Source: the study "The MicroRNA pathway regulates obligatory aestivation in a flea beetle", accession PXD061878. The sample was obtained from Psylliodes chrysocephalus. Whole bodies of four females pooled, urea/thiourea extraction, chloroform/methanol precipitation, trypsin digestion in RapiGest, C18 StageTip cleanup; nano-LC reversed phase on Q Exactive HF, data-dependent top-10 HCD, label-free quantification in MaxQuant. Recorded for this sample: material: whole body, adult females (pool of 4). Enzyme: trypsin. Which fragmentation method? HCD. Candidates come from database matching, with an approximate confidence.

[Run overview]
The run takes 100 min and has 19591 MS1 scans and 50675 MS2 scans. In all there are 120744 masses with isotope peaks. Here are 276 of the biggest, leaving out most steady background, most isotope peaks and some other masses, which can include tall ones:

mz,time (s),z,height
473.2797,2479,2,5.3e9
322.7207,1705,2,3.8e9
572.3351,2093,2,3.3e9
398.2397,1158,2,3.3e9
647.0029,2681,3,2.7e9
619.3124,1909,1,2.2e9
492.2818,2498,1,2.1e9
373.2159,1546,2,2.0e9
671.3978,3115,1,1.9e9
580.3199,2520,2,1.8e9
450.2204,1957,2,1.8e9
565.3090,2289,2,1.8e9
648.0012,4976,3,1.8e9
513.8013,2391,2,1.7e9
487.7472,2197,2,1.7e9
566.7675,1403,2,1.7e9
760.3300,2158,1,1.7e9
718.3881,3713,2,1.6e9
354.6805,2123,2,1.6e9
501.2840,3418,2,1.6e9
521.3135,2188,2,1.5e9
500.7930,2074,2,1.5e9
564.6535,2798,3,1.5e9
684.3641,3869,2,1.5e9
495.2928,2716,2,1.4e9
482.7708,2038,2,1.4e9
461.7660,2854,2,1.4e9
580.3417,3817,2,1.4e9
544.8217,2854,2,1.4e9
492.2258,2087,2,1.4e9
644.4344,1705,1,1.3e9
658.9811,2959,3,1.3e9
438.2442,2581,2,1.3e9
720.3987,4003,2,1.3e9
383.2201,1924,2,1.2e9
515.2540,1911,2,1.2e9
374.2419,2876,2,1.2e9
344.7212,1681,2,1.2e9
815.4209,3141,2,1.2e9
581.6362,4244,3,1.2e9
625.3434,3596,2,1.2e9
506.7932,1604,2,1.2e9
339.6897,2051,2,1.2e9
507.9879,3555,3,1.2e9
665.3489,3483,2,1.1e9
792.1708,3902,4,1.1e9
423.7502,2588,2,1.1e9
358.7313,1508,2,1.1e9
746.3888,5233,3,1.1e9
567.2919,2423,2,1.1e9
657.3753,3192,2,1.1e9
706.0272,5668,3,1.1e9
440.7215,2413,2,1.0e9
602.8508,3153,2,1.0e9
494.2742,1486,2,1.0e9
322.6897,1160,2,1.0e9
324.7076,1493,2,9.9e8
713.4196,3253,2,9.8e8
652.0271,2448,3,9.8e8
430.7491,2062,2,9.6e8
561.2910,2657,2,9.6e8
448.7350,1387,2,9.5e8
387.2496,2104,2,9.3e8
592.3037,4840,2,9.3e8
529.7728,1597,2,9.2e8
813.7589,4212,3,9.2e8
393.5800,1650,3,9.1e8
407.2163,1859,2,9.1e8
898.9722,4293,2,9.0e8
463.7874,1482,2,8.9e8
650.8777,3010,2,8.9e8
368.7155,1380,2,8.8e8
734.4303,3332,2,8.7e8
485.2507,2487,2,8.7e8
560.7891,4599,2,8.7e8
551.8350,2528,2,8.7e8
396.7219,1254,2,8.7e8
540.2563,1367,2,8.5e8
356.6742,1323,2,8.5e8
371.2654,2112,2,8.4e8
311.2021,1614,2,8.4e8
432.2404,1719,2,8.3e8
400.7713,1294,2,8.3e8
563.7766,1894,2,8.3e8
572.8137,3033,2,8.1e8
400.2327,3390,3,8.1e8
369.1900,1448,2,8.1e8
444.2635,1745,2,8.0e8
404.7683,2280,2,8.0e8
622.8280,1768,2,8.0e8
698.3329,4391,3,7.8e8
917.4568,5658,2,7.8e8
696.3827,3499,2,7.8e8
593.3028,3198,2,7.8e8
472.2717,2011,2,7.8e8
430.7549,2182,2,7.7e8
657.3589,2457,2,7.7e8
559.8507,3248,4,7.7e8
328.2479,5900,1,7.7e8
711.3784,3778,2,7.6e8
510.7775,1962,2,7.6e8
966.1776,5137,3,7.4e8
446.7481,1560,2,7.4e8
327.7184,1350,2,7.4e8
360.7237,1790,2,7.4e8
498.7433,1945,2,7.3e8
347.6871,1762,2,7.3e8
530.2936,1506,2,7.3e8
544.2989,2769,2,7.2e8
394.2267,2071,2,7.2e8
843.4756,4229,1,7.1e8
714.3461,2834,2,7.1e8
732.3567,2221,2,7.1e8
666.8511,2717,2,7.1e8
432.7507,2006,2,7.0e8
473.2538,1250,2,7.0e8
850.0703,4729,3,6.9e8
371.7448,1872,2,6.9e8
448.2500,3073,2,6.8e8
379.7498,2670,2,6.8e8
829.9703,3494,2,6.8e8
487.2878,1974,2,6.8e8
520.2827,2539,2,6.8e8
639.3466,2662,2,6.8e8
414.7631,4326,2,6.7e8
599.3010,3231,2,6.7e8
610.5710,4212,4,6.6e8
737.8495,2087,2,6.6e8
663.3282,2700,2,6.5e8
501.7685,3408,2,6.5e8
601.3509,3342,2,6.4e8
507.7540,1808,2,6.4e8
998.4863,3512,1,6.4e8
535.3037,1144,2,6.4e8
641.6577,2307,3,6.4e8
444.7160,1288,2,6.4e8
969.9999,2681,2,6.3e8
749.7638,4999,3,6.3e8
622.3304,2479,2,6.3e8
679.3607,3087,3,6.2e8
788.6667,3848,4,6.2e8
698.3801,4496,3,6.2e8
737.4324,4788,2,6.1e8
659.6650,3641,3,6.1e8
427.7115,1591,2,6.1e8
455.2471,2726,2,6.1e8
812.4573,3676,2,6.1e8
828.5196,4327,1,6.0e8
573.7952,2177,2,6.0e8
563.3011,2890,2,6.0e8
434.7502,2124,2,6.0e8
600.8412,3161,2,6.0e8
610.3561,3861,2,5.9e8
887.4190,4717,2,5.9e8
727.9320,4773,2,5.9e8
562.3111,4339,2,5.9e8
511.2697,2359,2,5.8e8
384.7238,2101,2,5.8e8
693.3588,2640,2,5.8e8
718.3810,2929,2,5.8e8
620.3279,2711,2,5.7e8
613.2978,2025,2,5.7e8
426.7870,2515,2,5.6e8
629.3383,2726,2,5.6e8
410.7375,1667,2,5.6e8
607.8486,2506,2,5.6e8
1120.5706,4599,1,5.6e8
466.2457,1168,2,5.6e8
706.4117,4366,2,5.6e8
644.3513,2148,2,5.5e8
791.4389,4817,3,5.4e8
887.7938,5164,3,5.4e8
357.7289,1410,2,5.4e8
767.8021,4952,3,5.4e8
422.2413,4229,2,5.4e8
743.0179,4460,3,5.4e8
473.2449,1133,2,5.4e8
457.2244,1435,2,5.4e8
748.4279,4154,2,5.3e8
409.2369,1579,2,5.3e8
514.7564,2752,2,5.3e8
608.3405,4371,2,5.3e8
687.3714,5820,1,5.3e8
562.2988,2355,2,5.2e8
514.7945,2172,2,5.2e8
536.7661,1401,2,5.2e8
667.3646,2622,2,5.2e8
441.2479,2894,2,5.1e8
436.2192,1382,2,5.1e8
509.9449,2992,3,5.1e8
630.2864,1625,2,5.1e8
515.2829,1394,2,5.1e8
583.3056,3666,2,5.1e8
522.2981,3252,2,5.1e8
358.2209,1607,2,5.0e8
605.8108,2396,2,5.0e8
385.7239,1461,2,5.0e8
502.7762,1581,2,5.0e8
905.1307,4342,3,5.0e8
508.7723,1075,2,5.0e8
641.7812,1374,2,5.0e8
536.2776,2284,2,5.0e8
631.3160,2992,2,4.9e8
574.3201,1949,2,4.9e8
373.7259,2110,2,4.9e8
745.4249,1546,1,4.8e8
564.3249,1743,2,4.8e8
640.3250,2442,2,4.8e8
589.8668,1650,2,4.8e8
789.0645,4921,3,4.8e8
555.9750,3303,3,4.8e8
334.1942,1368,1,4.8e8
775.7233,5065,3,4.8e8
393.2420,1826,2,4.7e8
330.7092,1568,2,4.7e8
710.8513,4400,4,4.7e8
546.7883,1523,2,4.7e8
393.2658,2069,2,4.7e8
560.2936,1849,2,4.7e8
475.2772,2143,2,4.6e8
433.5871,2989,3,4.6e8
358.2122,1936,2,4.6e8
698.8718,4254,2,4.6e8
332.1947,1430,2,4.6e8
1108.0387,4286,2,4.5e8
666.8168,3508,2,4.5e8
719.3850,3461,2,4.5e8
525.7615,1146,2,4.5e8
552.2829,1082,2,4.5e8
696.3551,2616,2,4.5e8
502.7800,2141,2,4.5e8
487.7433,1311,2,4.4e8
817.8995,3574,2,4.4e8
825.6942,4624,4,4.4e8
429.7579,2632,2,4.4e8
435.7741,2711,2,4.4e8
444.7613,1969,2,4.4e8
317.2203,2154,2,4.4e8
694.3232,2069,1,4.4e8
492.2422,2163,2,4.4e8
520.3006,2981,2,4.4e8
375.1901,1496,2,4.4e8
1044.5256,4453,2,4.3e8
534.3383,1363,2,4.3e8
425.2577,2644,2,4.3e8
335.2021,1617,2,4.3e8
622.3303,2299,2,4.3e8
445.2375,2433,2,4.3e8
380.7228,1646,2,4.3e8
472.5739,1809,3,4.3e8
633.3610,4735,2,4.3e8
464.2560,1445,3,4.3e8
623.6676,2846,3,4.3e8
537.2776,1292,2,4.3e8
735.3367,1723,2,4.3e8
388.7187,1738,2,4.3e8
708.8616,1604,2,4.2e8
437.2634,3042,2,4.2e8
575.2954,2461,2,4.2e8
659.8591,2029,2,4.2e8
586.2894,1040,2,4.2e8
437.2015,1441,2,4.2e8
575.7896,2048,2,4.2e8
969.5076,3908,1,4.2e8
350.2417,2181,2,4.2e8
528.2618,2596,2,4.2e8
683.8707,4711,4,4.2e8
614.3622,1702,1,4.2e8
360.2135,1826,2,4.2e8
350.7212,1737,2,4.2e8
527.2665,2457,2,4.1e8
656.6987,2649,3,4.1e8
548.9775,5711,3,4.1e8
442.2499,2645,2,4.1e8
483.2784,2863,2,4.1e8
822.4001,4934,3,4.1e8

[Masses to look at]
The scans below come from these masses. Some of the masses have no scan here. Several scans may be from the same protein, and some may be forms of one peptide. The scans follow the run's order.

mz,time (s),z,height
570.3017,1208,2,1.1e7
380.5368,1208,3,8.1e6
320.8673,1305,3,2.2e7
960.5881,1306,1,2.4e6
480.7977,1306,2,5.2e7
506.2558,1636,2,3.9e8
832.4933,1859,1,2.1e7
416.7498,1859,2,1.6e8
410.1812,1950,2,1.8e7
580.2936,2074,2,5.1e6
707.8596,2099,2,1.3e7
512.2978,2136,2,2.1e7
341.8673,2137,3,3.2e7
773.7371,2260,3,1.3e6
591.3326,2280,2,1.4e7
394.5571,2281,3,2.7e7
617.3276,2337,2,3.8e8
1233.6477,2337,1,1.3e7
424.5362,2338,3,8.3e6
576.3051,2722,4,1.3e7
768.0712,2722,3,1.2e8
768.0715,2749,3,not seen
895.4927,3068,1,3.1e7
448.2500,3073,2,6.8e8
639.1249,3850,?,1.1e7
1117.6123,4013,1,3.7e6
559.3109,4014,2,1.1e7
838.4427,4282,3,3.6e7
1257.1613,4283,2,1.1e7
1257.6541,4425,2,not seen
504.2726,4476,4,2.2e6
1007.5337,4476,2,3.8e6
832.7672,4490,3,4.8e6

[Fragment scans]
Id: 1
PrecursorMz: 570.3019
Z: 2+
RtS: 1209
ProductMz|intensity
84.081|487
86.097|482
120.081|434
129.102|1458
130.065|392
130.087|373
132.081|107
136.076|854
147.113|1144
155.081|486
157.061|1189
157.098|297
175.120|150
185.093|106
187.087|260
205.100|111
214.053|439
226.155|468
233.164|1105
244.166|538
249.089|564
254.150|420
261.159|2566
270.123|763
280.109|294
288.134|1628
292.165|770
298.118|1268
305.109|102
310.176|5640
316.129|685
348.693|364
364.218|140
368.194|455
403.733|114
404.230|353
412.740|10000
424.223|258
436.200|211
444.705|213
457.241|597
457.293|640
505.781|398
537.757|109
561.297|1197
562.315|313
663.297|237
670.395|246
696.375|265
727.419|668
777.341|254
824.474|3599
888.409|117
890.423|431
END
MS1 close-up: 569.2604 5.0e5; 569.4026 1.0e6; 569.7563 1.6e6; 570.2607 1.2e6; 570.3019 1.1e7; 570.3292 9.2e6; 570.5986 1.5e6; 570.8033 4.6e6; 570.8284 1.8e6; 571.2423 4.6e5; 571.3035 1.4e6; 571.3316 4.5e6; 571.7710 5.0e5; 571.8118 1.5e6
Peptide: EWPGVNPGRK
Estimated confidence: 90%
From: Medium-chain specific acyl-CoA dehydrogenase, mitochondrial (PSYICH_LOCUS7886, A0A9P0G9H5)
Assignments: y1 147.113 | y4 457.293 | y6 670.395 | y7 727.419 | y7^2+ 364.218 | y8 824.474 | y8^2+ 412.740 | y9^2+ 505.781 | b2 316.129 | y1-H2O 129.102 | y1-NH3 130.087 | y8-NH3^2+ 404.230 | b2-H2O 298.118 | a2 288.134 | prec-H2O^2+ 561.297 | PG internal 155.081 | GV internal 157.098 | PGV internal 254.150 | PGVN internal 368.194 | Imm-K-NH3 84.081

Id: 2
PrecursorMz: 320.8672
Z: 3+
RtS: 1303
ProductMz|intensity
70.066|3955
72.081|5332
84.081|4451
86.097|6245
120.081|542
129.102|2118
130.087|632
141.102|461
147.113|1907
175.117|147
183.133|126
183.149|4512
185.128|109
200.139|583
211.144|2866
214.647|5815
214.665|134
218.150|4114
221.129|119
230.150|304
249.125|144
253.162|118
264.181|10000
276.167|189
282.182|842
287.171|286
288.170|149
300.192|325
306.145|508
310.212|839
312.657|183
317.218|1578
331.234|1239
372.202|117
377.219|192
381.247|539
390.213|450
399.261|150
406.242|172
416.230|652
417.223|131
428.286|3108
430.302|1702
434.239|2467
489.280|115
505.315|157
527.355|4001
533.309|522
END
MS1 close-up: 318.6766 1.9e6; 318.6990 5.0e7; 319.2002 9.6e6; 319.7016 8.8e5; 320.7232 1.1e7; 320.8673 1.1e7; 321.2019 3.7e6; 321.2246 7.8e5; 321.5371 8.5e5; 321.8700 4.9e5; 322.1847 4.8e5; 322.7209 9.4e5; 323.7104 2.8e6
Peptide: KTFGVPIAK
Estimated confidence: 99%
From: Medium-chain specific acyl-CoA dehydrogenase, mitochondrial (PSYICH_LOCUS7886, A0A9P0G9H5)
Assignments: y1 147.113 | y2 218.150 | y3 331.234 | y4 428.286 | y4^2+ 214.647 | y5 527.355 | y5^2+ 264.181 | b2 230.150 | b3 377.219 | b4 434.239 | b5 533.309 | y1-H2O 129.102 | y1-NH3 130.087 | y2-H2O 200.139 | b4-H2O 416.230 | a4 406.242 | a5 505.315 | PI-CO internal 183.149 | IA internal 185.128 | PI internal 211.144 | TF-CO internal 221.129 | TF internal 249.125 | PIA internal 282.182 | TFG internal 306.145 | VPI internal 310.212 | VPIA internal 381.247 | Imm-P 70.066 | Imm-V 72.081 | Imm-K-NH3 84.081 | Imm-L/I 86.097 | Imm-F 120.081

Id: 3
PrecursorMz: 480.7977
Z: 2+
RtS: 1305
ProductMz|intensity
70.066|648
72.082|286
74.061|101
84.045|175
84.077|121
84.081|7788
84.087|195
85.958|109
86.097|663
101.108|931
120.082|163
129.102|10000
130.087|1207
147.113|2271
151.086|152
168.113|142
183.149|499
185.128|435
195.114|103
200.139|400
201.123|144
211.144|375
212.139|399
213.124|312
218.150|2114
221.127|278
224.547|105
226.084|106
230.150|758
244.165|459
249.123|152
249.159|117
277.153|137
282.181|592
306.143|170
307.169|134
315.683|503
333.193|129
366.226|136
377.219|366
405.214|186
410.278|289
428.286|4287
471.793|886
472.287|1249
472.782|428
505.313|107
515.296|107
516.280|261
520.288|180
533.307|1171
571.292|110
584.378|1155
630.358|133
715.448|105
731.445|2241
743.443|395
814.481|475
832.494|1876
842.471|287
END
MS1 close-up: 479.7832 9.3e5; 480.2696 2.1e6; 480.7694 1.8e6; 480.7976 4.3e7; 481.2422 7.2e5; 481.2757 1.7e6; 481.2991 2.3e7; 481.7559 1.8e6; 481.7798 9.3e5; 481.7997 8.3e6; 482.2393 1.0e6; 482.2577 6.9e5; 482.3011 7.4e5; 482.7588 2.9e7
The same neutral mass as scan 2, in a different charge state and at about the same time. Recurring here: that scan's b2, b3, b5, y1, y2 and y4.
Peptide: KTFGVPIAK
Estimated confidence: 99%
From: Medium-chain specific acyl-CoA dehydrogenase, mitochondrial (PSYICH_LOCUS7886, A0A9P0G9H5)
Assignments: y1 147.113 | y2 218.150 | y4 428.286 | y6 584.378 | y7 731.445 | y7^2+ 366.226 | y8 832.494 | b2 230.150 | b3 377.219 | b5 533.307 | b6 630.358 | b6^2+ 315.683 | b7 743.443 | b8 814.481 | y1-H2O 129.102 | y1-NH3 130.087 | y2-H2O 200.139 | y2-NH3 201.123 | y4-H2O 410.278 | b2-H2O 212.139 | b2-NH3 213.124 | b5-H2O 515.296 | b5-NH3 516.280 | b6-NH3^2+ 307.169 | a1 101.108 | a5 505.313 | a7 715.448 | prec-H2O^2+ 471.793 | prec-NH3^2+ 472.287 | PI-CO internal 183.149 | IA internal 185.128 | PI internal 211.144 | TF-CO internal 221.127 | TF internal 249.123 | PIA internal 282.181 | TFG internal 306.143 | TFGV internal 405.214 | Imm-P 70.066 | Imm-V 72.082 | Imm-T 74.061 | Imm-K-NH3 84.081 | Imm-L/I 86.097 | Imm-F 120.082

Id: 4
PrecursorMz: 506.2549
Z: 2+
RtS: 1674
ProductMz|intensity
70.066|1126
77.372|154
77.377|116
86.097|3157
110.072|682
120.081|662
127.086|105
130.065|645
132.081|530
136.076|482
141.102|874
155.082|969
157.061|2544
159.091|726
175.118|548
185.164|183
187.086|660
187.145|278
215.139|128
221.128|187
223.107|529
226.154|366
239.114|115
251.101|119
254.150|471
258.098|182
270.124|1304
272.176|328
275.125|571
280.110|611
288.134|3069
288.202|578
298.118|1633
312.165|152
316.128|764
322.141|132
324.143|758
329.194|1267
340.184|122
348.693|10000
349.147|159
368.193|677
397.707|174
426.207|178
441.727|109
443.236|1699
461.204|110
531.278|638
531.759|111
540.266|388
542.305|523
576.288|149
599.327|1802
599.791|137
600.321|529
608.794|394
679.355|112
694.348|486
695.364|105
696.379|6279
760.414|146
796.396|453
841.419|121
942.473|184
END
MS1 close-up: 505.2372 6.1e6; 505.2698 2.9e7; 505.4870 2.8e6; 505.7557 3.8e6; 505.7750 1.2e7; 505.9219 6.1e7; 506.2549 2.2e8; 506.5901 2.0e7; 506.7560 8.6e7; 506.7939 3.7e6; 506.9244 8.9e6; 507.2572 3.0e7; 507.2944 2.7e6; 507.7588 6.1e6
Compared with scan 1, the neutral mass is about 128.09 Da lighter. Shared peaks include that scan's b2. Moved by the same mass, divided by the ion's charge: that scan's y4 to 329.194 (y3 here), y6 to 542.305 (y5 here), y7 to 599.327 (y6 here), y8 to 696.379 (y7 here), y8^2+ to 348.693 (y7^2+ here).
Peptide: EWPGVNPGR
Estimated confidence: 99%
From: Medium-chain specific acyl-CoA dehydrogenase, mitochondrial (PSYICH_LOCUS7886, A0A9P0G9H5)
Assignments: y1 175.118 | y3 329.194 | y4 443.236 | y5 542.305 | y6 599.327 | y7 696.379 | y7^2+ 348.693 | b2 316.128 | y3-NH3 312.165 | y4-NH3 426.207 | y7-NH3 679.355 | y7-NH3^2+ 340.184 | b2-H2O 298.118 | a2 288.134 | PG-CO internal 127.086 | PG internal 155.082 | PGV internal 254.150 | PGVN internal 368.193 | Imm-P 70.066 | Imm-W 159.091

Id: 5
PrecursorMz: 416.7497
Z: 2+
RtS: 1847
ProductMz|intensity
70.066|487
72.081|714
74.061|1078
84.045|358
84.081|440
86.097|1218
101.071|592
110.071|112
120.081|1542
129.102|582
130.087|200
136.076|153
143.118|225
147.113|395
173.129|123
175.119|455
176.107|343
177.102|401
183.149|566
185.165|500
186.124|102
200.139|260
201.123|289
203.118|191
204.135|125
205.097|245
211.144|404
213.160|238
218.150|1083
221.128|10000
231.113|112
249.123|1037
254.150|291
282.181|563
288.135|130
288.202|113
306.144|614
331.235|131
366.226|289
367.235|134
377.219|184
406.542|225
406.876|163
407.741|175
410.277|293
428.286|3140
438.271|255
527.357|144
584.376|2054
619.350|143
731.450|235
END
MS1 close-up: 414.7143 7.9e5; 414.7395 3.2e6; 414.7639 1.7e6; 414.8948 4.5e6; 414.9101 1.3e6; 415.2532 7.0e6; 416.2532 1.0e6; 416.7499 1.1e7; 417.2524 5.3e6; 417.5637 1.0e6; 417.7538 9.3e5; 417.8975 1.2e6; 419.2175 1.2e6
Against scan 2, the neutral mass is about 128.09 Da lighter. The peaks in common include that scan's y1, y2, y3, y4 and y5. Moved by the same mass: that scan's b3 to 249.123 (b2 here), b4 to 306.144 (b3 here).
Peptide: TFGVPIAK
Estimated confidence: 99%
From: Medium-chain specific acyl-CoA dehydrogenase, mitochondrial (PSYICH_LOCUS7886, A0A9P0G9H5)
Assignments: y1 147.113 | y2 218.150 | y3 331.235 | y4 428.286 | y5 527.357 | y6 584.376 | y7 731.450 | y7^2+ 366.226 | b2 249.123 | b3 306.144 | y1-H2O 129.102 | y1-NH3 130.087 | y2-H2O 200.139 | y2-NH3 201.123 | y4-H2O 410.277 | b2-H2O 231.113 | b3-H2O 288.135 | a1 74.061 | a2 221.128 | prec-H2O^2+ 407.741 | FG-CO internal 177.102 | PI-CO internal 183.149 | FG internal 205.097 | PI internal 211.144 | GVP internal 254.150 | PIA internal 282.181 | GVPI internal 367.235 | Imm-P 70.066 | Imm-V 72.081 | Imm-K-NH3 84.081 | Imm-L/I 86.097 | Imm-F 120.081

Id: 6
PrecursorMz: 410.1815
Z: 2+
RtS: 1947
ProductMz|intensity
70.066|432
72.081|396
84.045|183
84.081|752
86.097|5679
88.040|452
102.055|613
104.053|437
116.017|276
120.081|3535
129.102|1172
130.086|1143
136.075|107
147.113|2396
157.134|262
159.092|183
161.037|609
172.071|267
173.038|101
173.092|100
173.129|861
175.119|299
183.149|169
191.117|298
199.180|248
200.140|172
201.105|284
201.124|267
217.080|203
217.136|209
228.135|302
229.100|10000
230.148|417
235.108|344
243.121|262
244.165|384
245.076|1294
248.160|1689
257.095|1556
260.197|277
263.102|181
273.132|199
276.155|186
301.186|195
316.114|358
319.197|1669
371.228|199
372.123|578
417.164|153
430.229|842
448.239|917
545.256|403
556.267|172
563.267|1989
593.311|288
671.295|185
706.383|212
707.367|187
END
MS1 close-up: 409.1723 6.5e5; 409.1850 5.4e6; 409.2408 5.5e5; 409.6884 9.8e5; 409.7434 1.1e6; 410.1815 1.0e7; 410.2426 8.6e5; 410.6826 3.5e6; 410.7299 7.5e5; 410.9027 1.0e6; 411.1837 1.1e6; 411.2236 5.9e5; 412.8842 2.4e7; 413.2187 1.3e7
Peptide: C[Pyro-carbamidomethyl]LDEATK
Estimated confidence: 75%
Lower-ranked matches: other, probability 25%
From: Medium-chain specific acyl-CoA dehydrogenase, mitochondrial (PSYICH_LOCUS7886, A0A9P0G9H5), if the peptide is right
Assignments: y1 147.113 | y2 248.160 | y3 319.197 | y4 448.239 | y5 563.267 | b2 257.095 | b3 372.123 | y1-H2O 129.102 | y1-NH3 130.086 | y2-H2O 230.148 | y3-H2O 301.186 | y4-H2O 430.229 | y5-H2O 545.256 | y5-H2O^2+ 273.132 | a1 116.017 | a2 229.100 | AT internal 173.092 | DE-CO internal 217.080 | DE internal 245.076 | DEA internal 316.114 | DEAT internal 417.164 | Imm-E-H2O 84.045 | Imm-K-NH3 84.081 | Imm-L/I 86.097 | Imm-D 88.040 | Imm-E 102.055

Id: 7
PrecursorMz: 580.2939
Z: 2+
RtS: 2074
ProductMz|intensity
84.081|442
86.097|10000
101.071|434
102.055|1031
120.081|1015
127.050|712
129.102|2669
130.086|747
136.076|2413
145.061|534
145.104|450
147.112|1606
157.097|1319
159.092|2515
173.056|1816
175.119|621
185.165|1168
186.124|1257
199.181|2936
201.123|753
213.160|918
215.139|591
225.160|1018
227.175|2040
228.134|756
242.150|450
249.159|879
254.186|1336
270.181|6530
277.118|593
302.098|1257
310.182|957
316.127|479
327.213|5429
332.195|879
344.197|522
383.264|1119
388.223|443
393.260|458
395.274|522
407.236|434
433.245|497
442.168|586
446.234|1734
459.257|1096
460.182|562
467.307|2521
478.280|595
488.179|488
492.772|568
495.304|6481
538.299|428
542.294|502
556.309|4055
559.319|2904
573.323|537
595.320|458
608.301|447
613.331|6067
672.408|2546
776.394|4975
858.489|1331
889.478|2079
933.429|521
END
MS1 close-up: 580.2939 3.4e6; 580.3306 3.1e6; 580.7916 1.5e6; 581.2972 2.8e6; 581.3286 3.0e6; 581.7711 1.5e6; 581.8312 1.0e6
Peptide: GDEWILNGQK
Estimated confidence: 99%
From: Medium-chain specific acyl-CoA dehydrogenase, mitochondrial (PSYICH_LOCUS7886, A0A9P0G9H5)
Assignments: y1 147.112 | y3 332.195 | y4 446.234 | y5 559.319 | y6 672.408 | y7 858.489 | b2 173.056 | b3 302.098 | b4 488.179 | y1-H2O 129.102 | y1-NH3 130.086 | y5-NH3 542.294 | a2 145.061 | a4 460.182 | Imm-K-NH3 84.081 | Imm-L/I 86.097 | Imm-Q 101.071 | Imm-E 102.055 | Imm-W 159.092

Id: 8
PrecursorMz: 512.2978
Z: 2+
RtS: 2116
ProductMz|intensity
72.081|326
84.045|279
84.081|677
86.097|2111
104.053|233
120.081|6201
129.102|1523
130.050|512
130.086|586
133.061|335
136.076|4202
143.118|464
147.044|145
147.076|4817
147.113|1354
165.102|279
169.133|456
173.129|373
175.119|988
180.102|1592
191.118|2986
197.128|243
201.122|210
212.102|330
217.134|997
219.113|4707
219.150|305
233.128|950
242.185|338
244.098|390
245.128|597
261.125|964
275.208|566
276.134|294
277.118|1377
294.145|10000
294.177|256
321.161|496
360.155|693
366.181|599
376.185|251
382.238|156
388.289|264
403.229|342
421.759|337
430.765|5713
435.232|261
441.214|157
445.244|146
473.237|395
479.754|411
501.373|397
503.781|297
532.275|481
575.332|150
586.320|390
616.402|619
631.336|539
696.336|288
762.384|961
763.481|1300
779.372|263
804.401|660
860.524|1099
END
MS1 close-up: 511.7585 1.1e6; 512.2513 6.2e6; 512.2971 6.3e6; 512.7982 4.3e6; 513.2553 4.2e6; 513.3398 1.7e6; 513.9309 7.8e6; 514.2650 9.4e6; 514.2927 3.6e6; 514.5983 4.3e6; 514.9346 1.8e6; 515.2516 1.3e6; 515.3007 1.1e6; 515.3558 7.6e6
Peptide: YPFDILKK
Estimated confidence: 99%
From: Medium-chain specific acyl-CoA dehydrogenase, mitochondrial (PSYICH_LOCUS7886, A0A9P0G9H5)
Assignments: y1 147.113 | y2 275.208 | y3 388.289 | y4 501.373 | y5 616.402 | y6 763.481 | y6^2+ 382.238 | y7 860.524 | y7^2+ 430.765 | b2 261.125 | y1-H2O 129.102 | y1-NH3 130.086 | y7-H2O^2+ 421.759 | a2 233.128 | prec-NH3^2+ 503.781 | PFD internal 360.155 | FDI internal 376.185 | PFDI internal 473.237 | PFDIL internal 586.320 | Imm-K-NH3 84.081 | Imm-L/I 86.097 | Imm-F 120.081 | Imm-Y 136.076

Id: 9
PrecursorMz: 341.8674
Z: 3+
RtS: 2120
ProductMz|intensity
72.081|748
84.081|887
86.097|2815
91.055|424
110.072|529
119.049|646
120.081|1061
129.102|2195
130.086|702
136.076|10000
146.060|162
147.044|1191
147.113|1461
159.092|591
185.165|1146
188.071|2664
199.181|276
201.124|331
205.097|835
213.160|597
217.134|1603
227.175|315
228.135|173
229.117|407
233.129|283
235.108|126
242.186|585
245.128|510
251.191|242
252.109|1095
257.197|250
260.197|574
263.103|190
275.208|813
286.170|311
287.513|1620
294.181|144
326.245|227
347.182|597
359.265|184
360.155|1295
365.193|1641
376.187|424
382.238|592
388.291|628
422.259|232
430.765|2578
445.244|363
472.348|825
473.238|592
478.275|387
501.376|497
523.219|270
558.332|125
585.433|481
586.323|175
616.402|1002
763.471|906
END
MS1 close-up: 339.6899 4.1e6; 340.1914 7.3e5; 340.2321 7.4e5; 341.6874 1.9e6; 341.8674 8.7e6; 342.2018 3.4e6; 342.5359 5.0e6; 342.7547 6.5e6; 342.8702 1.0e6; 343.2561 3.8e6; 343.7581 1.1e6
Same neutral mass as scan 8, at another charge and at about the same time. The peaks in common include scan 8's y1, y2, y3, y4, y5, y6, y6^2+ and y7^2+.
Peptide: YPFDILKK
Estimated confidence: 99%
From: Medium-chain specific acyl-CoA dehydrogenase, mitochondrial (PSYICH_LOCUS7886, A0A9P0G9H5)
Assignments: y1 147.113 | y2 275.208 | y3 388.291 | y4 501.376 | y4^2+ 251.191 | y5 616.402 | y6 763.471 | y6^2+ 382.238 | y7^2+ 430.765 | y7^3+ 287.513 | b4 523.219 | y1-H2O 129.102 | y1-NH3 130.086 | y2-H2O 257.197 | a2 233.129 | IL-CO internal 199.181 | DI-CO internal 201.124 | PF-CO internal 217.134 | IL internal 227.175 | DI internal 229.117 | FD-CO internal 235.108 | LK internal 242.186 | PF internal 245.128 | FD internal 263.103 | PFD internal 360.155 | FDI internal 376.187 | PFDI internal 473.238 | PFDIL internal 586.323 | Imm-K-NH3 84.081 | Imm-L/I 86.097 | Imm-F 120.081 | Imm-Y 136.076

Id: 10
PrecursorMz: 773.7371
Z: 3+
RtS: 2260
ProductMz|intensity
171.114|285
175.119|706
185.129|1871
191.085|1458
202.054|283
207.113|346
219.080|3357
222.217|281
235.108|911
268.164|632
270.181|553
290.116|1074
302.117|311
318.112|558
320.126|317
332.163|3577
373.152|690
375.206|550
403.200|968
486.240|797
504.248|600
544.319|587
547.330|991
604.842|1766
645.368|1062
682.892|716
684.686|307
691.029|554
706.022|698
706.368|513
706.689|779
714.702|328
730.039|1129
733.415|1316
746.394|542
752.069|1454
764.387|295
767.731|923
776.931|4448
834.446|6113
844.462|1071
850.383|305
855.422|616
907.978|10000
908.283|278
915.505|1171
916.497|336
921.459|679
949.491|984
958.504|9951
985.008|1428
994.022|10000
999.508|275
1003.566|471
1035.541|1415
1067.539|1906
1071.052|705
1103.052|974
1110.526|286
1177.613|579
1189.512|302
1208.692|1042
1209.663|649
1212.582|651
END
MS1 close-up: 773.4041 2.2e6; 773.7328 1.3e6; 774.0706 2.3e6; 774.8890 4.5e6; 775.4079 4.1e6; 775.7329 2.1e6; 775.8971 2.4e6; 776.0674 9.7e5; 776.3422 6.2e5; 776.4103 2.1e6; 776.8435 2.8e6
Peptide: IAM[Oxidation]ATFDSTRPPVAAGATGLAQR isolated at M+1
Estimated confidence: 99%
From: Medium-chain specific acyl-CoA dehydrogenase, mitochondrial (PSYICH_LOCUS7886, A0A9P0G9H5)
Assignments: y1 175.119 | y5 544.319 | y6 645.368 | y9 844.462 | y10 915.505 | y13^2+ 604.842 | y14^2+ 682.892 | y15^2+ 733.415 | y16^2+ 776.931 | y17^2+ 834.446 | y18^2+ 907.978 | y19^2+ 958.504 | y20^2+ 994.022 | y21^2+ 1067.539 | y22^2+ 1103.052 | b2 185.129 | b3 332.163 | b4 403.200 | b5 504.248 | b10 1110.526 | y19-H2O^2+ 949.491 | y20-H2O^2+ 985.008 | y21-CH4SO^2+ 1035.541 | y22-CH4SO^2+ 1071.052 | b3-CH4SO 268.164 | b5-H2O 486.240 | b15-H2O^2+ 764.387 | b21-H2O^2+ 999.508 | a4 375.206 | prec-CH4SO^3+ 752.069 | prec-NH3^3+ 767.731 | VA internal 171.114 | AM[Oxidation]-CO internal 191.085 | AM[Oxidation] internal 219.080 | AM[Oxidation]A internal 290.116 | M[Oxidation]AT-H2O internal 302.117 | M[Oxidation]AT internal 320.126

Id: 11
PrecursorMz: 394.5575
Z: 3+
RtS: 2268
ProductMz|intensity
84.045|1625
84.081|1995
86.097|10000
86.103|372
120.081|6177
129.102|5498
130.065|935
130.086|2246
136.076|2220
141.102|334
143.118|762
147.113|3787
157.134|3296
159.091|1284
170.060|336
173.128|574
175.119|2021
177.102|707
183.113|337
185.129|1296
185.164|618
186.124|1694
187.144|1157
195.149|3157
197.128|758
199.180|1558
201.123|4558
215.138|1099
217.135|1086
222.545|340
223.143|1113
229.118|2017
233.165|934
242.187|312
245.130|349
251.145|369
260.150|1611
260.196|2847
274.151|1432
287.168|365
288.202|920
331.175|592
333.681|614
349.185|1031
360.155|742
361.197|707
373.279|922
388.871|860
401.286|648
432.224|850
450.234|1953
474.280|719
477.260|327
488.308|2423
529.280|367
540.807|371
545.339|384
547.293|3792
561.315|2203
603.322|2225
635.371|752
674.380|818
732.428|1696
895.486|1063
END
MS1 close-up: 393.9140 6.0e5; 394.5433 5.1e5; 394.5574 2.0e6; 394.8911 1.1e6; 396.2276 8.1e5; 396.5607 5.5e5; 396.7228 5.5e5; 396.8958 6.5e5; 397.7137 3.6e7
Peptide: TGKYPFDILK
Estimated confidence: 99%
From: Medium-chain specific acyl-CoA dehydrogenase, mitochondrial (PSYICH_LOCUS7886, A0A9P0G9H5)
Assignments: y1 147.113 | y2 260.196 | y3 373.279 | y3^2+ 187.144 | y4 488.308 | y5 635.371 | y6 732.428 | y7 895.486 | y9^2+ 540.807 | b3 287.168 | b4 450.234 | b5 547.293 | b5^2+ 274.151 | y1-H2O 129.102 | y1-NH3 130.086 | y2-H2O 242.187 | b4-H2O 432.224 | b5-H2O 529.280 | GK internal 186.124 | DI-CO internal 201.123 | PF-CO internal 217.135 | DI internal 229.118 | PF internal 245.130 | GKY internal 349.185 | PFD internal 360.155 | Imm-K-NH3 84.081 | Imm-L/I 86.097 | Imm-F 120.081 | Imm-Y 136.076

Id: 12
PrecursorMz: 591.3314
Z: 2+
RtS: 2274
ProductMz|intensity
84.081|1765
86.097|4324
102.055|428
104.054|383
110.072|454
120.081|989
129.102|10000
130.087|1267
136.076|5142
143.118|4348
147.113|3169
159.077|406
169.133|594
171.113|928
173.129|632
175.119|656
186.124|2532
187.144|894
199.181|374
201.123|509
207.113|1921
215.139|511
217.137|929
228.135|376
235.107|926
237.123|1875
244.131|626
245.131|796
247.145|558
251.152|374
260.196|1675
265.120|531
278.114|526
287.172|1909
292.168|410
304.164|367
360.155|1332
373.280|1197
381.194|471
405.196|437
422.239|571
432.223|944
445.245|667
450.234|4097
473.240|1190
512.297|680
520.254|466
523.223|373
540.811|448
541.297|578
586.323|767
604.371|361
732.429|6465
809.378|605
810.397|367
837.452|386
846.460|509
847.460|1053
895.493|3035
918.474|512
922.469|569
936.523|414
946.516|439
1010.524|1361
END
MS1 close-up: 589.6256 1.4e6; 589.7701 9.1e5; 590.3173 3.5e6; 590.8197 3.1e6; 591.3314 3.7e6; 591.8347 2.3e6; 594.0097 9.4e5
Same neutral mass as scan 11, at another charge and at about the same time. Shared peaks include scan 11's b3, b4, y1, y2, y3, y6, y7 and y9^2+.
Peptide: TGKYPFDILK
Estimated confidence: 99%
From: Medium-chain specific acyl-CoA dehydrogenase, mitochondrial (PSYICH_LOCUS7886, A0A9P0G9H5)
Assignments: y1 147.113 | y2 260.196 | y3 373.280 | y6 732.429 | y7 895.493 | y8^2+ 512.297 | y9^2+ 540.811 | b2 159.077 | b3 287.172 | b4 450.234 | b7 809.378 | b7^2+ 405.196 | b8 922.469 | y1-H2O 129.102 | y1-NH3 130.087 | b4-H2O 432.223 | a4 422.239 | GK internal 186.124 | KY internal 292.168 | PFD internal 360.155 | PFDI internal 473.240 | YPFD internal 523.223 | PFDIL internal 586.323 | Imm-K-NH3 84.081 | Imm-L/I 86.097 | Imm-F 120.081 | Imm-Y 136.076

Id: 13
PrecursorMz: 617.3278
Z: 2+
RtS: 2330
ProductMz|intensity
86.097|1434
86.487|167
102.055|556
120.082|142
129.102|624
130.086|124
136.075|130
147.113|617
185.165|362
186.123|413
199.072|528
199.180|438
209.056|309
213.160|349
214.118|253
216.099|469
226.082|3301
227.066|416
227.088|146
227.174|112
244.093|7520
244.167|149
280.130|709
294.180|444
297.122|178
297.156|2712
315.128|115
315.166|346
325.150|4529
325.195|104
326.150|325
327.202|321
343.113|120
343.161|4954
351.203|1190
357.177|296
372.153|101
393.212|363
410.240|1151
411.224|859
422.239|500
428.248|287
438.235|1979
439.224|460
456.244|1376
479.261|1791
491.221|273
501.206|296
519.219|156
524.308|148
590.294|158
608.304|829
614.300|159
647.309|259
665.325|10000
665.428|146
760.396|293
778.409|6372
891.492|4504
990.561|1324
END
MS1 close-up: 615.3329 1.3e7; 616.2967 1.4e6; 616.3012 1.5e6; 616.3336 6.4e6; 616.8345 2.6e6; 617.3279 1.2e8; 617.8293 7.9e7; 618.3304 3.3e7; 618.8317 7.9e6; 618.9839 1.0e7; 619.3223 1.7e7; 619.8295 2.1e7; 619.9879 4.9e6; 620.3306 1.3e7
Peptide: ENVLIGEGAGFK
Estimated confidence: 99%
From: Medium-chain specific acyl-CoA dehydrogenase, mitochondrial (PSYICH_LOCUS7886, A0A9P0G9H5)
Assignments: y1 147.113 | y2 294.180 | y3 351.203 | y4 422.239 | y5 479.261 | y6 608.304 | y7 665.325 | y8 778.409 | y9 891.492 | y10 990.561 | b2 244.093 | b3 343.161 | b4 456.244 | y1-H2O 129.102 | y1-NH3 130.086 | y6-H2O 590.294 | y7-H2O 647.309 | y8-H2O 760.396 | b2-H2O 226.082 | b2-NH3 227.066 | b3-H2O 325.150 | b4-H2O 438.235 | a1 102.055 | a2 216.099 | a3 315.166 | a4 428.248 | VL-CO internal 185.165 | NV-CO internal 186.123 | LI-CO internal 199.180 | VL internal 213.160 | NV internal 214.118 | LI internal 227.174 | GEGA internal 315.128 | NVL internal 327.202 | IGEG internal 357.177 | Imm-L/I 86.097 | Imm-F 120.082 | b2-H2O isotope 227.088

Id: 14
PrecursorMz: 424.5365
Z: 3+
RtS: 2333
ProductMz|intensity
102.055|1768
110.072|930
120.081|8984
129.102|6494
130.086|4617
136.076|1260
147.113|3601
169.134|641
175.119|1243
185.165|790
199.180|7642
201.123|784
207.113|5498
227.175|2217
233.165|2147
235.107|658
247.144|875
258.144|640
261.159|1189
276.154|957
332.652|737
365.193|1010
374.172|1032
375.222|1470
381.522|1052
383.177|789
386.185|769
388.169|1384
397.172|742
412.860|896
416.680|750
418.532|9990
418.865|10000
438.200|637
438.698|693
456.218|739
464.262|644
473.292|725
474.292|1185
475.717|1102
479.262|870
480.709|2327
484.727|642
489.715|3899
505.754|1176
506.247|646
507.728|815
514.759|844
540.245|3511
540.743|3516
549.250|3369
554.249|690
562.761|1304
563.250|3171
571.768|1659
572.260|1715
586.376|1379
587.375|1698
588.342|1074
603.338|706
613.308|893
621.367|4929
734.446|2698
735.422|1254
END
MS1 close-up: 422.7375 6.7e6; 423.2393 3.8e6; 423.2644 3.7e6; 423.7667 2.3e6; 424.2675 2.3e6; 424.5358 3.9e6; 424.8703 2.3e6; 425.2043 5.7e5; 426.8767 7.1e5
Peptide: no peptide assigned

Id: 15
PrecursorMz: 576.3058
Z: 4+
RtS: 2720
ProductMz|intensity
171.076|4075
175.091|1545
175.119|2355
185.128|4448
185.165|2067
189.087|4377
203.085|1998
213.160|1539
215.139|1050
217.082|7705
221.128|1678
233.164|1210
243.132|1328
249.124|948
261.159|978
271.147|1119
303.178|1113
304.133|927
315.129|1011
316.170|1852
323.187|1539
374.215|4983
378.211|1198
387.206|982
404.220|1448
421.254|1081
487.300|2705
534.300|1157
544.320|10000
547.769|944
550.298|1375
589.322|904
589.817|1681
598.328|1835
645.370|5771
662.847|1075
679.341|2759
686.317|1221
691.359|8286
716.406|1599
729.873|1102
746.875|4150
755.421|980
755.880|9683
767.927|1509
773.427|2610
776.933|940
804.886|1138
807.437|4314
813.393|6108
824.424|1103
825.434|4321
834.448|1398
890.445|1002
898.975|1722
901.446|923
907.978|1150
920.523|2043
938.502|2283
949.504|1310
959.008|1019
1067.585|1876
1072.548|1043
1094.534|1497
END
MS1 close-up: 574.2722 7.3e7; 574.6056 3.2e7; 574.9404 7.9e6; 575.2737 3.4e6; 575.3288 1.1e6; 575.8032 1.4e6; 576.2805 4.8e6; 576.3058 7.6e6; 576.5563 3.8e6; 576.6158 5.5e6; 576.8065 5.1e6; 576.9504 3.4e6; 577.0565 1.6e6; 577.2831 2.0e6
Peptide: IAMATFDSTRPPVAAGATGLAQR
Estimated confidence: 99%
From: Medium-chain specific acyl-CoA dehydrogenase, mitochondrial (PSYICH_LOCUS7886, A0A9P0G9H5)
Assignments: y1 175.119 | y2 303.178 | y3 374.215 | y4 487.300 | y5 544.320 | y6 645.370 | y6^2+ 323.187 | y7 716.406 | y8 773.427 | y16^2+ 776.933 | y17^2+ 834.448 | y18^2+ 907.978 | b2 185.128 | b3 316.170 | b4 387.206 | b10 1094.534 | b10^2+ 547.769 | b14^2+ 729.873 | y8-H2O 755.421 | y8-H2O^2+ 378.211 | y16-H2O^2+ 767.927 | y17-H2O^2+ 825.434 | y18-H2O^2+ 898.975 | y19-H2O^2+ 949.504 | MAT internal 304.133
Apparently also in the isolation window: TDEGEQFIKEEVFR, 3+, precursor 576.28. Ions: b2 217.082 | y3 421.254 | y4 550.298 | y5 679.341 | y6 807.437 | y7 920.523 | y8 1067.585

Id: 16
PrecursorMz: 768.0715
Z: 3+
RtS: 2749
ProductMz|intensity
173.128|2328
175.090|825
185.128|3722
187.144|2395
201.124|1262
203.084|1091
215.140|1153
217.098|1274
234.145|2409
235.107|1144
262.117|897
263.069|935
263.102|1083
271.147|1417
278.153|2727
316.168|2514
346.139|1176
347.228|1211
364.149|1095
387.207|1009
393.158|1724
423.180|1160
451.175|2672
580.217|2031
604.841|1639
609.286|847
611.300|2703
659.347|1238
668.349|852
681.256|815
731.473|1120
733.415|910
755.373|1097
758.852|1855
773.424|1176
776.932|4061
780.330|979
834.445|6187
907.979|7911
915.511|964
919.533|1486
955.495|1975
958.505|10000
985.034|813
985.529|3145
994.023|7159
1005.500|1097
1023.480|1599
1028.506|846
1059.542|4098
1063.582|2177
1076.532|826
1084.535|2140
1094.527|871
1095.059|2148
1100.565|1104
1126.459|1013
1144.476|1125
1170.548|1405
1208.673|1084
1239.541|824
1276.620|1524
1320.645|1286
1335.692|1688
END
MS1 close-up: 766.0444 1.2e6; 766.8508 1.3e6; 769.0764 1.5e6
The same neutral mass as scan 15, in a different charge state and at about the same time. Shared peaks include that scan's b2, b3, b4, b10, y8, y16^2+, y17^2+ and y18^2+.
Peptide: IAMATFDSTRPPVAAGATGLAQR
Estimated confidence: 99%
From: Medium-chain specific acyl-CoA dehydrogenase, mitochondrial (PSYICH_LOCUS7886, A0A9P0G9H5)
Assignments: y8 773.424 | y13 1208.673 | y13^2+ 604.841 | y15^2+ 733.415 | y16^2+ 776.932 | y17^2+ 834.445 | y18^2+ 907.979 | y19^2+ 958.505 | y20^2+ 994.023 | y21^2+ 1059.542 | y22^2+ 1095.059 | b2 185.128 | b3 316.168 | b4 387.207 | b10 1094.527 | AM-CO internal 175.090 | AM internal 203.084 | FD-CO internal 235.107 | FD internal 263.102 | TFD-H2O internal 346.139 | TFD internal 364.149

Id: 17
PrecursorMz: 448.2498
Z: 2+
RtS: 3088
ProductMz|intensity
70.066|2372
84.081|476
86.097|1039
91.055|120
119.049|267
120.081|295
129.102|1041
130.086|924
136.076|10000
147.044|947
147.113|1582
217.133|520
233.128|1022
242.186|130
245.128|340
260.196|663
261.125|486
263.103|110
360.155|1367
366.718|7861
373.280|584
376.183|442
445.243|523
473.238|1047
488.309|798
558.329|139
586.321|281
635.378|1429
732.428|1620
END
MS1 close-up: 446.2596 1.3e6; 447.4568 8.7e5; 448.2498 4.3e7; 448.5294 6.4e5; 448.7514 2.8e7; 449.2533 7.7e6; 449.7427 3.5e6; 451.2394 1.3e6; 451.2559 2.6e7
Compared with scan 9, the neutral mass is about 128.10 Da lighter. The peaks in common include that scan's y1. Shifted by that mass, divided by the ion's charge: scan 9's y3 to 260.196 (y2 here), y4 to 373.280 (y3 here), y5 to 488.309 (y4 here), y6 to 635.378 (y5 here), y7^2+ to 366.718 (y6^2+ here).
Peptide: YPFDILK
Estimated confidence: 99%
From: Medium-chain specific acyl-CoA dehydrogenase, mitochondrial (PSYICH_LOCUS7886, A0A9P0G9H5)
Assignments: y1 147.113 | y2 260.196 | y3 373.280 | y4 488.309 | y5 635.378 | y6 732.428 | y6^2+ 366.718 | b2 261.125 | y1-H2O 129.102 | y1-NH3 130.086 | y2-H2O 242.186 | a2 233.128 | PF-CO internal 217.133 | PF internal 245.128 | FD internal 263.103 | PFD internal 360.155 | PFDI internal 473.238 | PFDIL internal 586.321 | Imm-P 70.066 | Imm-K-NH3 84.081 | Imm-L/I 86.097 | Imm-F 120.081 | Imm-Y 136.076

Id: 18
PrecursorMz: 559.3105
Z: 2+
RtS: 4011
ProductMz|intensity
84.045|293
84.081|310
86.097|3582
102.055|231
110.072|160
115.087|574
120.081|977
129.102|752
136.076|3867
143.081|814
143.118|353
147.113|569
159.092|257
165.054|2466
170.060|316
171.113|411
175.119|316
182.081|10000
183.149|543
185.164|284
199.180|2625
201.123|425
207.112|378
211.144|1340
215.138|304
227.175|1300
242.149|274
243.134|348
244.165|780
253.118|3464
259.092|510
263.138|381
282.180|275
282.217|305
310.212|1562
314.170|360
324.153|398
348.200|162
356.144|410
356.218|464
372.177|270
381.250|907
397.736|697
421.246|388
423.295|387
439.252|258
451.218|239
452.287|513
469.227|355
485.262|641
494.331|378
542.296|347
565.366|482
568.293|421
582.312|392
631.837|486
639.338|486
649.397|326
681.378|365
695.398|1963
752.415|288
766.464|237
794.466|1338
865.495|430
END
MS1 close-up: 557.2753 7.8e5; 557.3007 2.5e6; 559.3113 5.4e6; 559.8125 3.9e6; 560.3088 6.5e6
Peptide: LIEEPLVAAY
Estimated confidence: 99%
From: Medium-chain specific acyl-CoA dehydrogenase, mitochondrial (PSYICH_LOCUS7886, A0A9P0G9H5)
Assignments: y1 182.081 | y2 253.118 | y3 324.153 | b2 227.175 | b3 356.218 | b4 485.262 | b5 582.312 | b6 695.398 | b7 794.466 | b8 865.495 | a2 199.180 | AA-CO internal 115.087 | AA internal 143.081 | VA-CO internal 143.118 | VA internal 171.113 | PL-CO internal 183.149 | PL internal 211.144 | IE-CO internal 215.138 | VAA internal 242.149 | IE internal 243.134 | EE internal 259.092 | PLV internal 310.212 | EEP internal 356.144 | IEE internal 372.177 | PLVA internal 381.250 | EPLV internal 439.252 | PLVAA internal 452.287 | IEEP internal 469.227 | Imm-E-H2O 84.045 | Imm-L/I 86.097 | Imm-E 102.055 | Imm-Y 136.076

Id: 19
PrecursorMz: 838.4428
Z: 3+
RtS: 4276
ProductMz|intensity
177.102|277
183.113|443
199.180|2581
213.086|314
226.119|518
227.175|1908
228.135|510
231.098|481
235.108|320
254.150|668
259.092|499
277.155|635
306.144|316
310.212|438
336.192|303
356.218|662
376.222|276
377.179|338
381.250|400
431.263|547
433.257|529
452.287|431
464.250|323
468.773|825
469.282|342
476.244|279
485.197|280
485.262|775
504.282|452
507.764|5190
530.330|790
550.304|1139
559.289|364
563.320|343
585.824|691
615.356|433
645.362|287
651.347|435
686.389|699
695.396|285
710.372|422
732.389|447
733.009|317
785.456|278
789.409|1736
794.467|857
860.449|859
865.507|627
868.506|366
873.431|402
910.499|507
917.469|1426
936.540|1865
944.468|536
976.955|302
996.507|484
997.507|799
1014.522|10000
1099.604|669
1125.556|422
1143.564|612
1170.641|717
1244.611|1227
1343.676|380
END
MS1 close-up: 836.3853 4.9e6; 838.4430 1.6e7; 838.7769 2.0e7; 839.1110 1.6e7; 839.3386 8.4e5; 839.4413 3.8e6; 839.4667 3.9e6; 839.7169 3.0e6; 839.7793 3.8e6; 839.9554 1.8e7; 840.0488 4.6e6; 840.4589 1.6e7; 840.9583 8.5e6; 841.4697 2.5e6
Compared with scan 18, this peptide measures about 1395.70 Da heavier. The peaks in common include that scan's b2, b3, b4, b6, b7 and b8.
Peptide: LIEEPLVAAYAVTEPGAGSDVNGLK
Estimated confidence: 99%
From: Medium-chain specific acyl-CoA dehydrogenase, mitochondrial (PSYICH_LOCUS7886, A0A9P0G9H5)
Assignments: y4 431.263 | y5 530.330 | y6 645.362 | y7 732.389 | y8 789.409 | y9 860.449 | y10 917.469 | y11 1014.522 | y11^2+ 507.764 | y12 1143.564 | y13 1244.611 | y14 1343.676 | b2 227.175 | b3 356.218 | b4 485.262 | b6 695.396 | b7 794.467 | b8 865.507 | b9 936.540 | b10 1099.604 | b11 1170.641 | y11-H2O 996.507 | y12-H2O 1125.556 | a2 199.180 | TE-H2O internal 213.086 | PGA internal 226.119 | TE internal 231.098 | AY internal 235.108 | EE internal 259.092 | AAY internal 306.144 | PLV internal 310.212 | PLVA internal 381.250 | PLVAA internal 452.287 | PGAGSD internal 485.197

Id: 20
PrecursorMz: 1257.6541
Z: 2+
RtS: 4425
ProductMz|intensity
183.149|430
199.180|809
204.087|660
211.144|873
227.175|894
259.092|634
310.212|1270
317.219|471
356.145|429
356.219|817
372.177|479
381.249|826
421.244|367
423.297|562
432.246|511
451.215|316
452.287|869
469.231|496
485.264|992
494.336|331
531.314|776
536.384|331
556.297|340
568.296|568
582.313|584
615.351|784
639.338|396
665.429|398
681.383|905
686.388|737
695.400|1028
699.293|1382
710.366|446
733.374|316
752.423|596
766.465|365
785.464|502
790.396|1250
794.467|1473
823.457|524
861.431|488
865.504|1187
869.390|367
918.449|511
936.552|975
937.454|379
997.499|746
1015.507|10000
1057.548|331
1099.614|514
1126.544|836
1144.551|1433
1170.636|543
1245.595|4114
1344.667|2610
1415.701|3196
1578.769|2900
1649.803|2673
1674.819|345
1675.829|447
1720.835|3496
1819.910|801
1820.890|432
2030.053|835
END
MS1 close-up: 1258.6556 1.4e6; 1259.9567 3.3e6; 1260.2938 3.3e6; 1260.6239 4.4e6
Against scan 19, this peptide measures about 0.99 Da heavier. Shared peaks include scan 19's b2, b3, b4, b6, b7, b8, b10 and b11. Moved by the same mass: scan 19's y4 to 432.246, y5 to 531.314, y7 to 733.374, y8 to 790.396, y9 to 861.431.
Peptide: LIEEPLVAAYAVTEPGAGSDVN[Deamidated]GLK
Estimated confidence: 99%
From: Medium-chain specific acyl-CoA dehydrogenase, mitochondrial (PSYICH_LOCUS7886, A0A9P0G9H5)
Assignments: y3 317.219 | y4 432.246 | y5 531.314 | y7 733.374 | y8 790.396 | y9 861.431 | y10 918.449 | y11 1015.507 | y12 1144.551 | y13 1245.595 | y14 1344.667 | y15 1415.701 | y16 1578.769 | y17 1649.803 | y18 1720.835 | y19 1819.910 | y21 2030.053 | b2 227.175 | b3 356.219 | b4 485.264 | b5 582.313 | b6 695.400 | b7 794.467 | b8 865.504 | b10 1099.614 | b11 1170.636 | y11-H2O 997.499 | y12-H2O 1126.544 | a2 199.180 | PL-CO internal 183.149 | PL internal 211.144 | EE internal 259.092 | PLV internal 310.212 | EEP internal 356.145 | IEE internal 372.177 | PLVA internal 381.249 | PLVAA internal 452.287 | IEEP internal 469.231 | PLVAAY internal 615.351

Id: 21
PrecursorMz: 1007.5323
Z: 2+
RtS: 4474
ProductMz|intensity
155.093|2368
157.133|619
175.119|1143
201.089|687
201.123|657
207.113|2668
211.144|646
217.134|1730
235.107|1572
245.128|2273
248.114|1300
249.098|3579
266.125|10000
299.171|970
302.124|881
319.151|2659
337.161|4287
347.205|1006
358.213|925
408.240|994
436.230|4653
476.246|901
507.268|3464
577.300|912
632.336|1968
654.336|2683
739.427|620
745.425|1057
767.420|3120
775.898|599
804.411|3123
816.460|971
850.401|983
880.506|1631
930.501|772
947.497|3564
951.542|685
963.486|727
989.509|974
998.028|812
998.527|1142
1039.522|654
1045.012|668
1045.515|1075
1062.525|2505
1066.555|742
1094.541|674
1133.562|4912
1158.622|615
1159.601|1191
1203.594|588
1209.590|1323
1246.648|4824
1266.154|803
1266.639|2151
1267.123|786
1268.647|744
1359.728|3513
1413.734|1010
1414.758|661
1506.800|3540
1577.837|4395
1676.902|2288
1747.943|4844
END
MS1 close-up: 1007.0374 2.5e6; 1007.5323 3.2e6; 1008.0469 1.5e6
Peptide: HQAVAFLLADMAIGVETAR isolated at M+1
Estimated confidence: 99%
From: Medium-chain specific acyl-CoA dehydrogenase, mitochondrial (PSYICH_LOCUS7886, A0A9P0G9H5)
Assignments: y1 175.119 | y3 347.205 | y4 476.246 | y6 632.336 | y7 745.425 | y8 816.460 | y9 947.497 | y10 1062.525 | y11 1133.562 | y12 1246.648 | y13 1359.728 | y14 1506.800 | y15 1577.837 | y16 1676.902 | y17 1747.943 | b2 266.125 | b3 337.161 | b4 436.230 | b5 507.268 | b6 654.336 | b7 767.420 | b8 880.506 | b9 951.542 | b12 1268.647 | b2-H2O 248.114 | b2-NH3 249.098 | b3-H2O 319.151 | a7 739.427 | prec-H2O^2+ 998.028 | prec-NH3^2+ 998.527 | QAV internal 299.171

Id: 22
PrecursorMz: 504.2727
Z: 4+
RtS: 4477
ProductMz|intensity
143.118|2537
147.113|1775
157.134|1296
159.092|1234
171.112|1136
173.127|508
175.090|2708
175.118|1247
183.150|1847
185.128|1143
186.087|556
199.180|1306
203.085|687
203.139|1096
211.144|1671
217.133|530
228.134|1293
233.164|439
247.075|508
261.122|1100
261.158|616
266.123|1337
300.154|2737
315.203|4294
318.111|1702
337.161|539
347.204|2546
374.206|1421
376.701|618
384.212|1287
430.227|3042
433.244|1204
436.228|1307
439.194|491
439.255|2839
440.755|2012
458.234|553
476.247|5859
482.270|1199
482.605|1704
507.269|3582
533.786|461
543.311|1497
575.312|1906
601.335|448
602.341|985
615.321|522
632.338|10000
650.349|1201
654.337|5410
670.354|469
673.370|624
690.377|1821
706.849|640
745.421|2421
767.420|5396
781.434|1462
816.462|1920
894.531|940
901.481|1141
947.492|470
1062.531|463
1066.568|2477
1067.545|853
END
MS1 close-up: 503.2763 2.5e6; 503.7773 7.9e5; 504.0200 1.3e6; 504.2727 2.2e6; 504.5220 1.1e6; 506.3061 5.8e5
Peptide: HQAVAFLLADMAIGVETAR isolated at M+1
Estimated confidence: 99%
From: Medium-chain specific acyl-CoA dehydrogenase, mitochondrial (PSYICH_LOCUS7886, A0A9P0G9H5)
Assignments: y1 175.118 | y3 347.204 | y4 476.247 | y5 575.312 | y6 632.338 | y7 745.421 | y8 816.462 | y9 947.492 | y10 1062.531 | b2 266.123 | b3 337.161 | b4 436.228 | b5 507.269 | b6 654.337 | b7 767.420 | b7^2+ 384.212 | b8^2+ 440.755 | b10 1066.568 | b10^2+ 533.786 | y4-H2O 458.234 | y6-NH3 615.321 | AV-CO internal 143.118 | LA-CO internal 157.134 | AV internal 171.112 | MA-CO internal 175.090 | LA internal 185.128 | MA internal 203.085 | FL-CO internal 233.164 | DM internal 247.075 | FL internal 261.158 | LAD internal 300.154 | ADM internal 318.111

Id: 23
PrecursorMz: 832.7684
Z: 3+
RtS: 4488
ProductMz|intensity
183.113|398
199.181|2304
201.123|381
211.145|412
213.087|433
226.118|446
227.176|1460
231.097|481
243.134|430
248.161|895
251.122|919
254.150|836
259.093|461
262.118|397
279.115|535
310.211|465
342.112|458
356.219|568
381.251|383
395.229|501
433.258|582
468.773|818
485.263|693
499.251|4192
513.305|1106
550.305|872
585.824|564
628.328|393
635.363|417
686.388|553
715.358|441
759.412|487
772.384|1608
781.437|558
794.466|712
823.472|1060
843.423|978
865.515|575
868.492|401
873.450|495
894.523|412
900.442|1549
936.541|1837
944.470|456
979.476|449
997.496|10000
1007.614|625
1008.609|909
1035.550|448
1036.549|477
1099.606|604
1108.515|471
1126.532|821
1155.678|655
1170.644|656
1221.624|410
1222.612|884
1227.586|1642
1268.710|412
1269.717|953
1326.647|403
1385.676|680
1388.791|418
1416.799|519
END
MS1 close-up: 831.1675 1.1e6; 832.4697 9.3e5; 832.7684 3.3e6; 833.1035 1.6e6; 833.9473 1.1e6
Compared with scan 19, the neutral mass is about 17.02 Da lighter. Recurring here: that scan's b2, b3, b4, b7, b9, b10 and b11. Shifted by that mass: scan 19's y5 to 513.305, y6 to 628.328, y7 to 715.358, y8 to 772.384, y9 to 843.423.
Peptide: LIEEPLVAAYAVTEPGAGSDVN[Ammonia-loss]GLK
Estimated confidence: 70%
Lower-ranked matches: other, probability 30%
From: Medium-chain specific acyl-CoA dehydrogenase, mitochondrial (PSYICH_LOCUS7886, A0A9P0G9H5), if the peptide is right
Assignments: y5 513.305 | y6 628.328 | y7 715.358 | y8 772.384 | y9 843.423 | y10 900.442 | y11 997.496 | y11^2+ 499.251 | y12 1126.532 | y13 1227.586 | y14 1326.647 | b2 227.176 | b3 356.219 | b4 485.263 | b7 794.466 | b9 936.541 | b10 1099.606 | b11 1170.644 | b12 1269.717 | y11-H2O 979.476 | a2 199.181 | VT-H2O internal 183.113 | VT internal 201.123 | PL internal 211.145 | TE-H2O internal 213.087 | PGA internal 226.118 | TE internal 231.097 | IE internal 243.134 | EE internal 259.093 | PLV internal 310.211 | PLVA internal 381.251

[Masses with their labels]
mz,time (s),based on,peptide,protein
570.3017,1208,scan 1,EWPGVNPGRK,"Medium-chain specific acyl-CoA dehydrogenase, mitochondrial (A0A9P0G9H5)"
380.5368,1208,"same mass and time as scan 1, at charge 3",EWPGVNPGRK,"Medium-chain specific acyl-CoA dehydrogenase, mitochondrial (A0A9P0G9H5)"
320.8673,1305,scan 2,KTFGVPIAK,"Medium-chain specific acyl-CoA dehydrogenase, mitochondrial (A0A9P0G9H5)"
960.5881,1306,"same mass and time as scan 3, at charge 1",KTFGVPIAK,"Medium-chain specific acyl-CoA dehydrogenase, mitochondrial (A0A9P0G9H5)"
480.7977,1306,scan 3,KTFGVPIAK,"Medium-chain specific acyl-CoA dehydrogenase, mitochondrial (A0A9P0G9H5)"
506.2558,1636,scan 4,EWPGVNPGR,"Medium-chain specific acyl-CoA dehydrogenase, mitochondrial (A0A9P0G9H5)"
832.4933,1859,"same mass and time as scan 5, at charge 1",TFGVPIAK,"Medium-chain specific acyl-CoA dehydrogenase, mitochondrial (A0A9P0G9H5)"
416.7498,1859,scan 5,TFGVPIAK,"Medium-chain specific acyl-CoA dehydrogenase, mitochondrial (A0A9P0G9H5)"
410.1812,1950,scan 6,C[Pyro-carbamidomethyl]LDEATK (uncertain),"Medium-chain specific acyl-CoA dehydrogenase, mitochondrial (A0A9P0G9H5), if the peptide is right"
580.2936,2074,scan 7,GDEWILNGQK,"Medium-chain specific acyl-CoA dehydrogenase, mitochondrial (A0A9P0G9H5)"
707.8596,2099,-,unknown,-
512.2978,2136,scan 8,YPFDILKK,"Medium-chain specific acyl-CoA dehydrogenase, mitochondrial (A0A9P0G9H5)"
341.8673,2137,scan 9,YPFDILKK,"Medium-chain specific acyl-CoA dehydrogenase, mitochondrial (A0A9P0G9H5)"
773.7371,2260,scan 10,IAM[Oxidation]ATFDSTRPPVAAGATGLAQR isolated at M+1,"Medium-chain specific acyl-CoA dehydrogenase, mitochondrial (A0A9P0G9H5)"
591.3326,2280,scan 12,TGKYPFDILK,"Medium-chain specific acyl-CoA dehydrogenase, mitochondrial (A0A9P0G9H5)"
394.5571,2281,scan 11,TGKYPFDILK,"Medium-chain specific acyl-CoA dehydrogenase, mitochondrial (A0A9P0G9H5)"
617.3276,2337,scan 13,ENVLIGEGAGFK,"Medium-chain specific acyl-CoA dehydrogenase, mitochondrial (A0A9P0G9H5)"
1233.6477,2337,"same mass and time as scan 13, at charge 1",ENVLIGEGAGFK,"Medium-chain specific acyl-CoA dehydrogenase, mitochondrial (A0A9P0G9H5)"
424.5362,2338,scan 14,unknown,-
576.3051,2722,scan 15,IAMATFDSTRPPVAAGATGLAQR,"Medium-chain specific acyl-CoA dehydrogenase, mitochondrial (A0A9P0G9H5)"
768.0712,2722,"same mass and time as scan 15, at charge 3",IAMATFDSTRPPVAAGATGLAQR,"Medium-chain specific acyl-CoA dehydrogenase, mitochondrial (A0A9P0G9H5)"
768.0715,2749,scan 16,IAMATFDSTRPPVAAGATGLAQR,"Medium-chain specific acyl-CoA dehydrogenase, mitochondrial (A0A9P0G9H5)"
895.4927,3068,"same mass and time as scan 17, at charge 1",YPFDILK,"Medium-chain specific acyl-CoA dehydrogenase, mitochondrial (A0A9P0G9H5)"
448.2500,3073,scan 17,YPFDILK,"Medium-chain specific acyl-CoA dehydrogenase, mitochondrial (A0A9P0G9H5)"
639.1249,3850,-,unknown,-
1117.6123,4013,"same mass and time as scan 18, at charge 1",LIEEPLVAAY,"Medium-chain specific acyl-CoA dehydrogenase, mitochondrial (A0A9P0G9H5)"
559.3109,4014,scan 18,LIEEPLVAAY,"Medium-chain specific acyl-CoA dehydrogenase, mitochondrial (A0A9P0G9H5)"
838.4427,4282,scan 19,LIEEPLVAAYAVTEPGAGSDVNGLK,"Medium-chain specific acyl-CoA dehydrogenase, mitochondrial (A0A9P0G9H5)"
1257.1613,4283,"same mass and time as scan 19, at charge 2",LIEEPLVAAYAVTEPGAGSDVNGLK,"Medium-chain specific acyl-CoA dehydrogenase, mitochondrial (A0A9P0G9H5)"
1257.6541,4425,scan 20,LIEEPLVAAYAVTEPGAGSDVN[Deamidated]GLK,"Medium-chain specific acyl-CoA dehydrogenase, mitochondrial (A0A9P0G9H5)"
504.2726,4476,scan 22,HQAVAFLLADMAIGVETAR isolated at M+1,"Medium-chain specific acyl-CoA dehydrogenase, mitochondrial (A0A9P0G9H5)"
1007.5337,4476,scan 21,HQAVAFLLADMAIGVETAR isolated at M+1,"Medium-chain specific acyl-CoA dehydrogenase, mitochondrial (A0A9P0G9H5)"
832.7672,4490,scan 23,LIEEPLVAAYAVTEPGAGSDVN[Ammonia-loss]GLK (uncertain),"Medium-chain specific acyl-CoA dehydrogenase, mitochondrial (A0A9P0G9H5), if the peptide is right"

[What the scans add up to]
- Scans 1, 2, 3, 4, 5, 7, 8, 9, 10, 11, 12, 13, 15, 16, 17, 18, 19, 20, 21 and 22: 13 peptides of Medium-chain specific acyl-CoA dehydrogenase, mitochondrial (PSYICH_LOCUS7886, A0A9P0G9H5). These scans cover residues 68-78, 147-171, 178-187, 225-234, 258-292 and 305-332 of its 421 residues. Scans 6 and 23 may belong here too.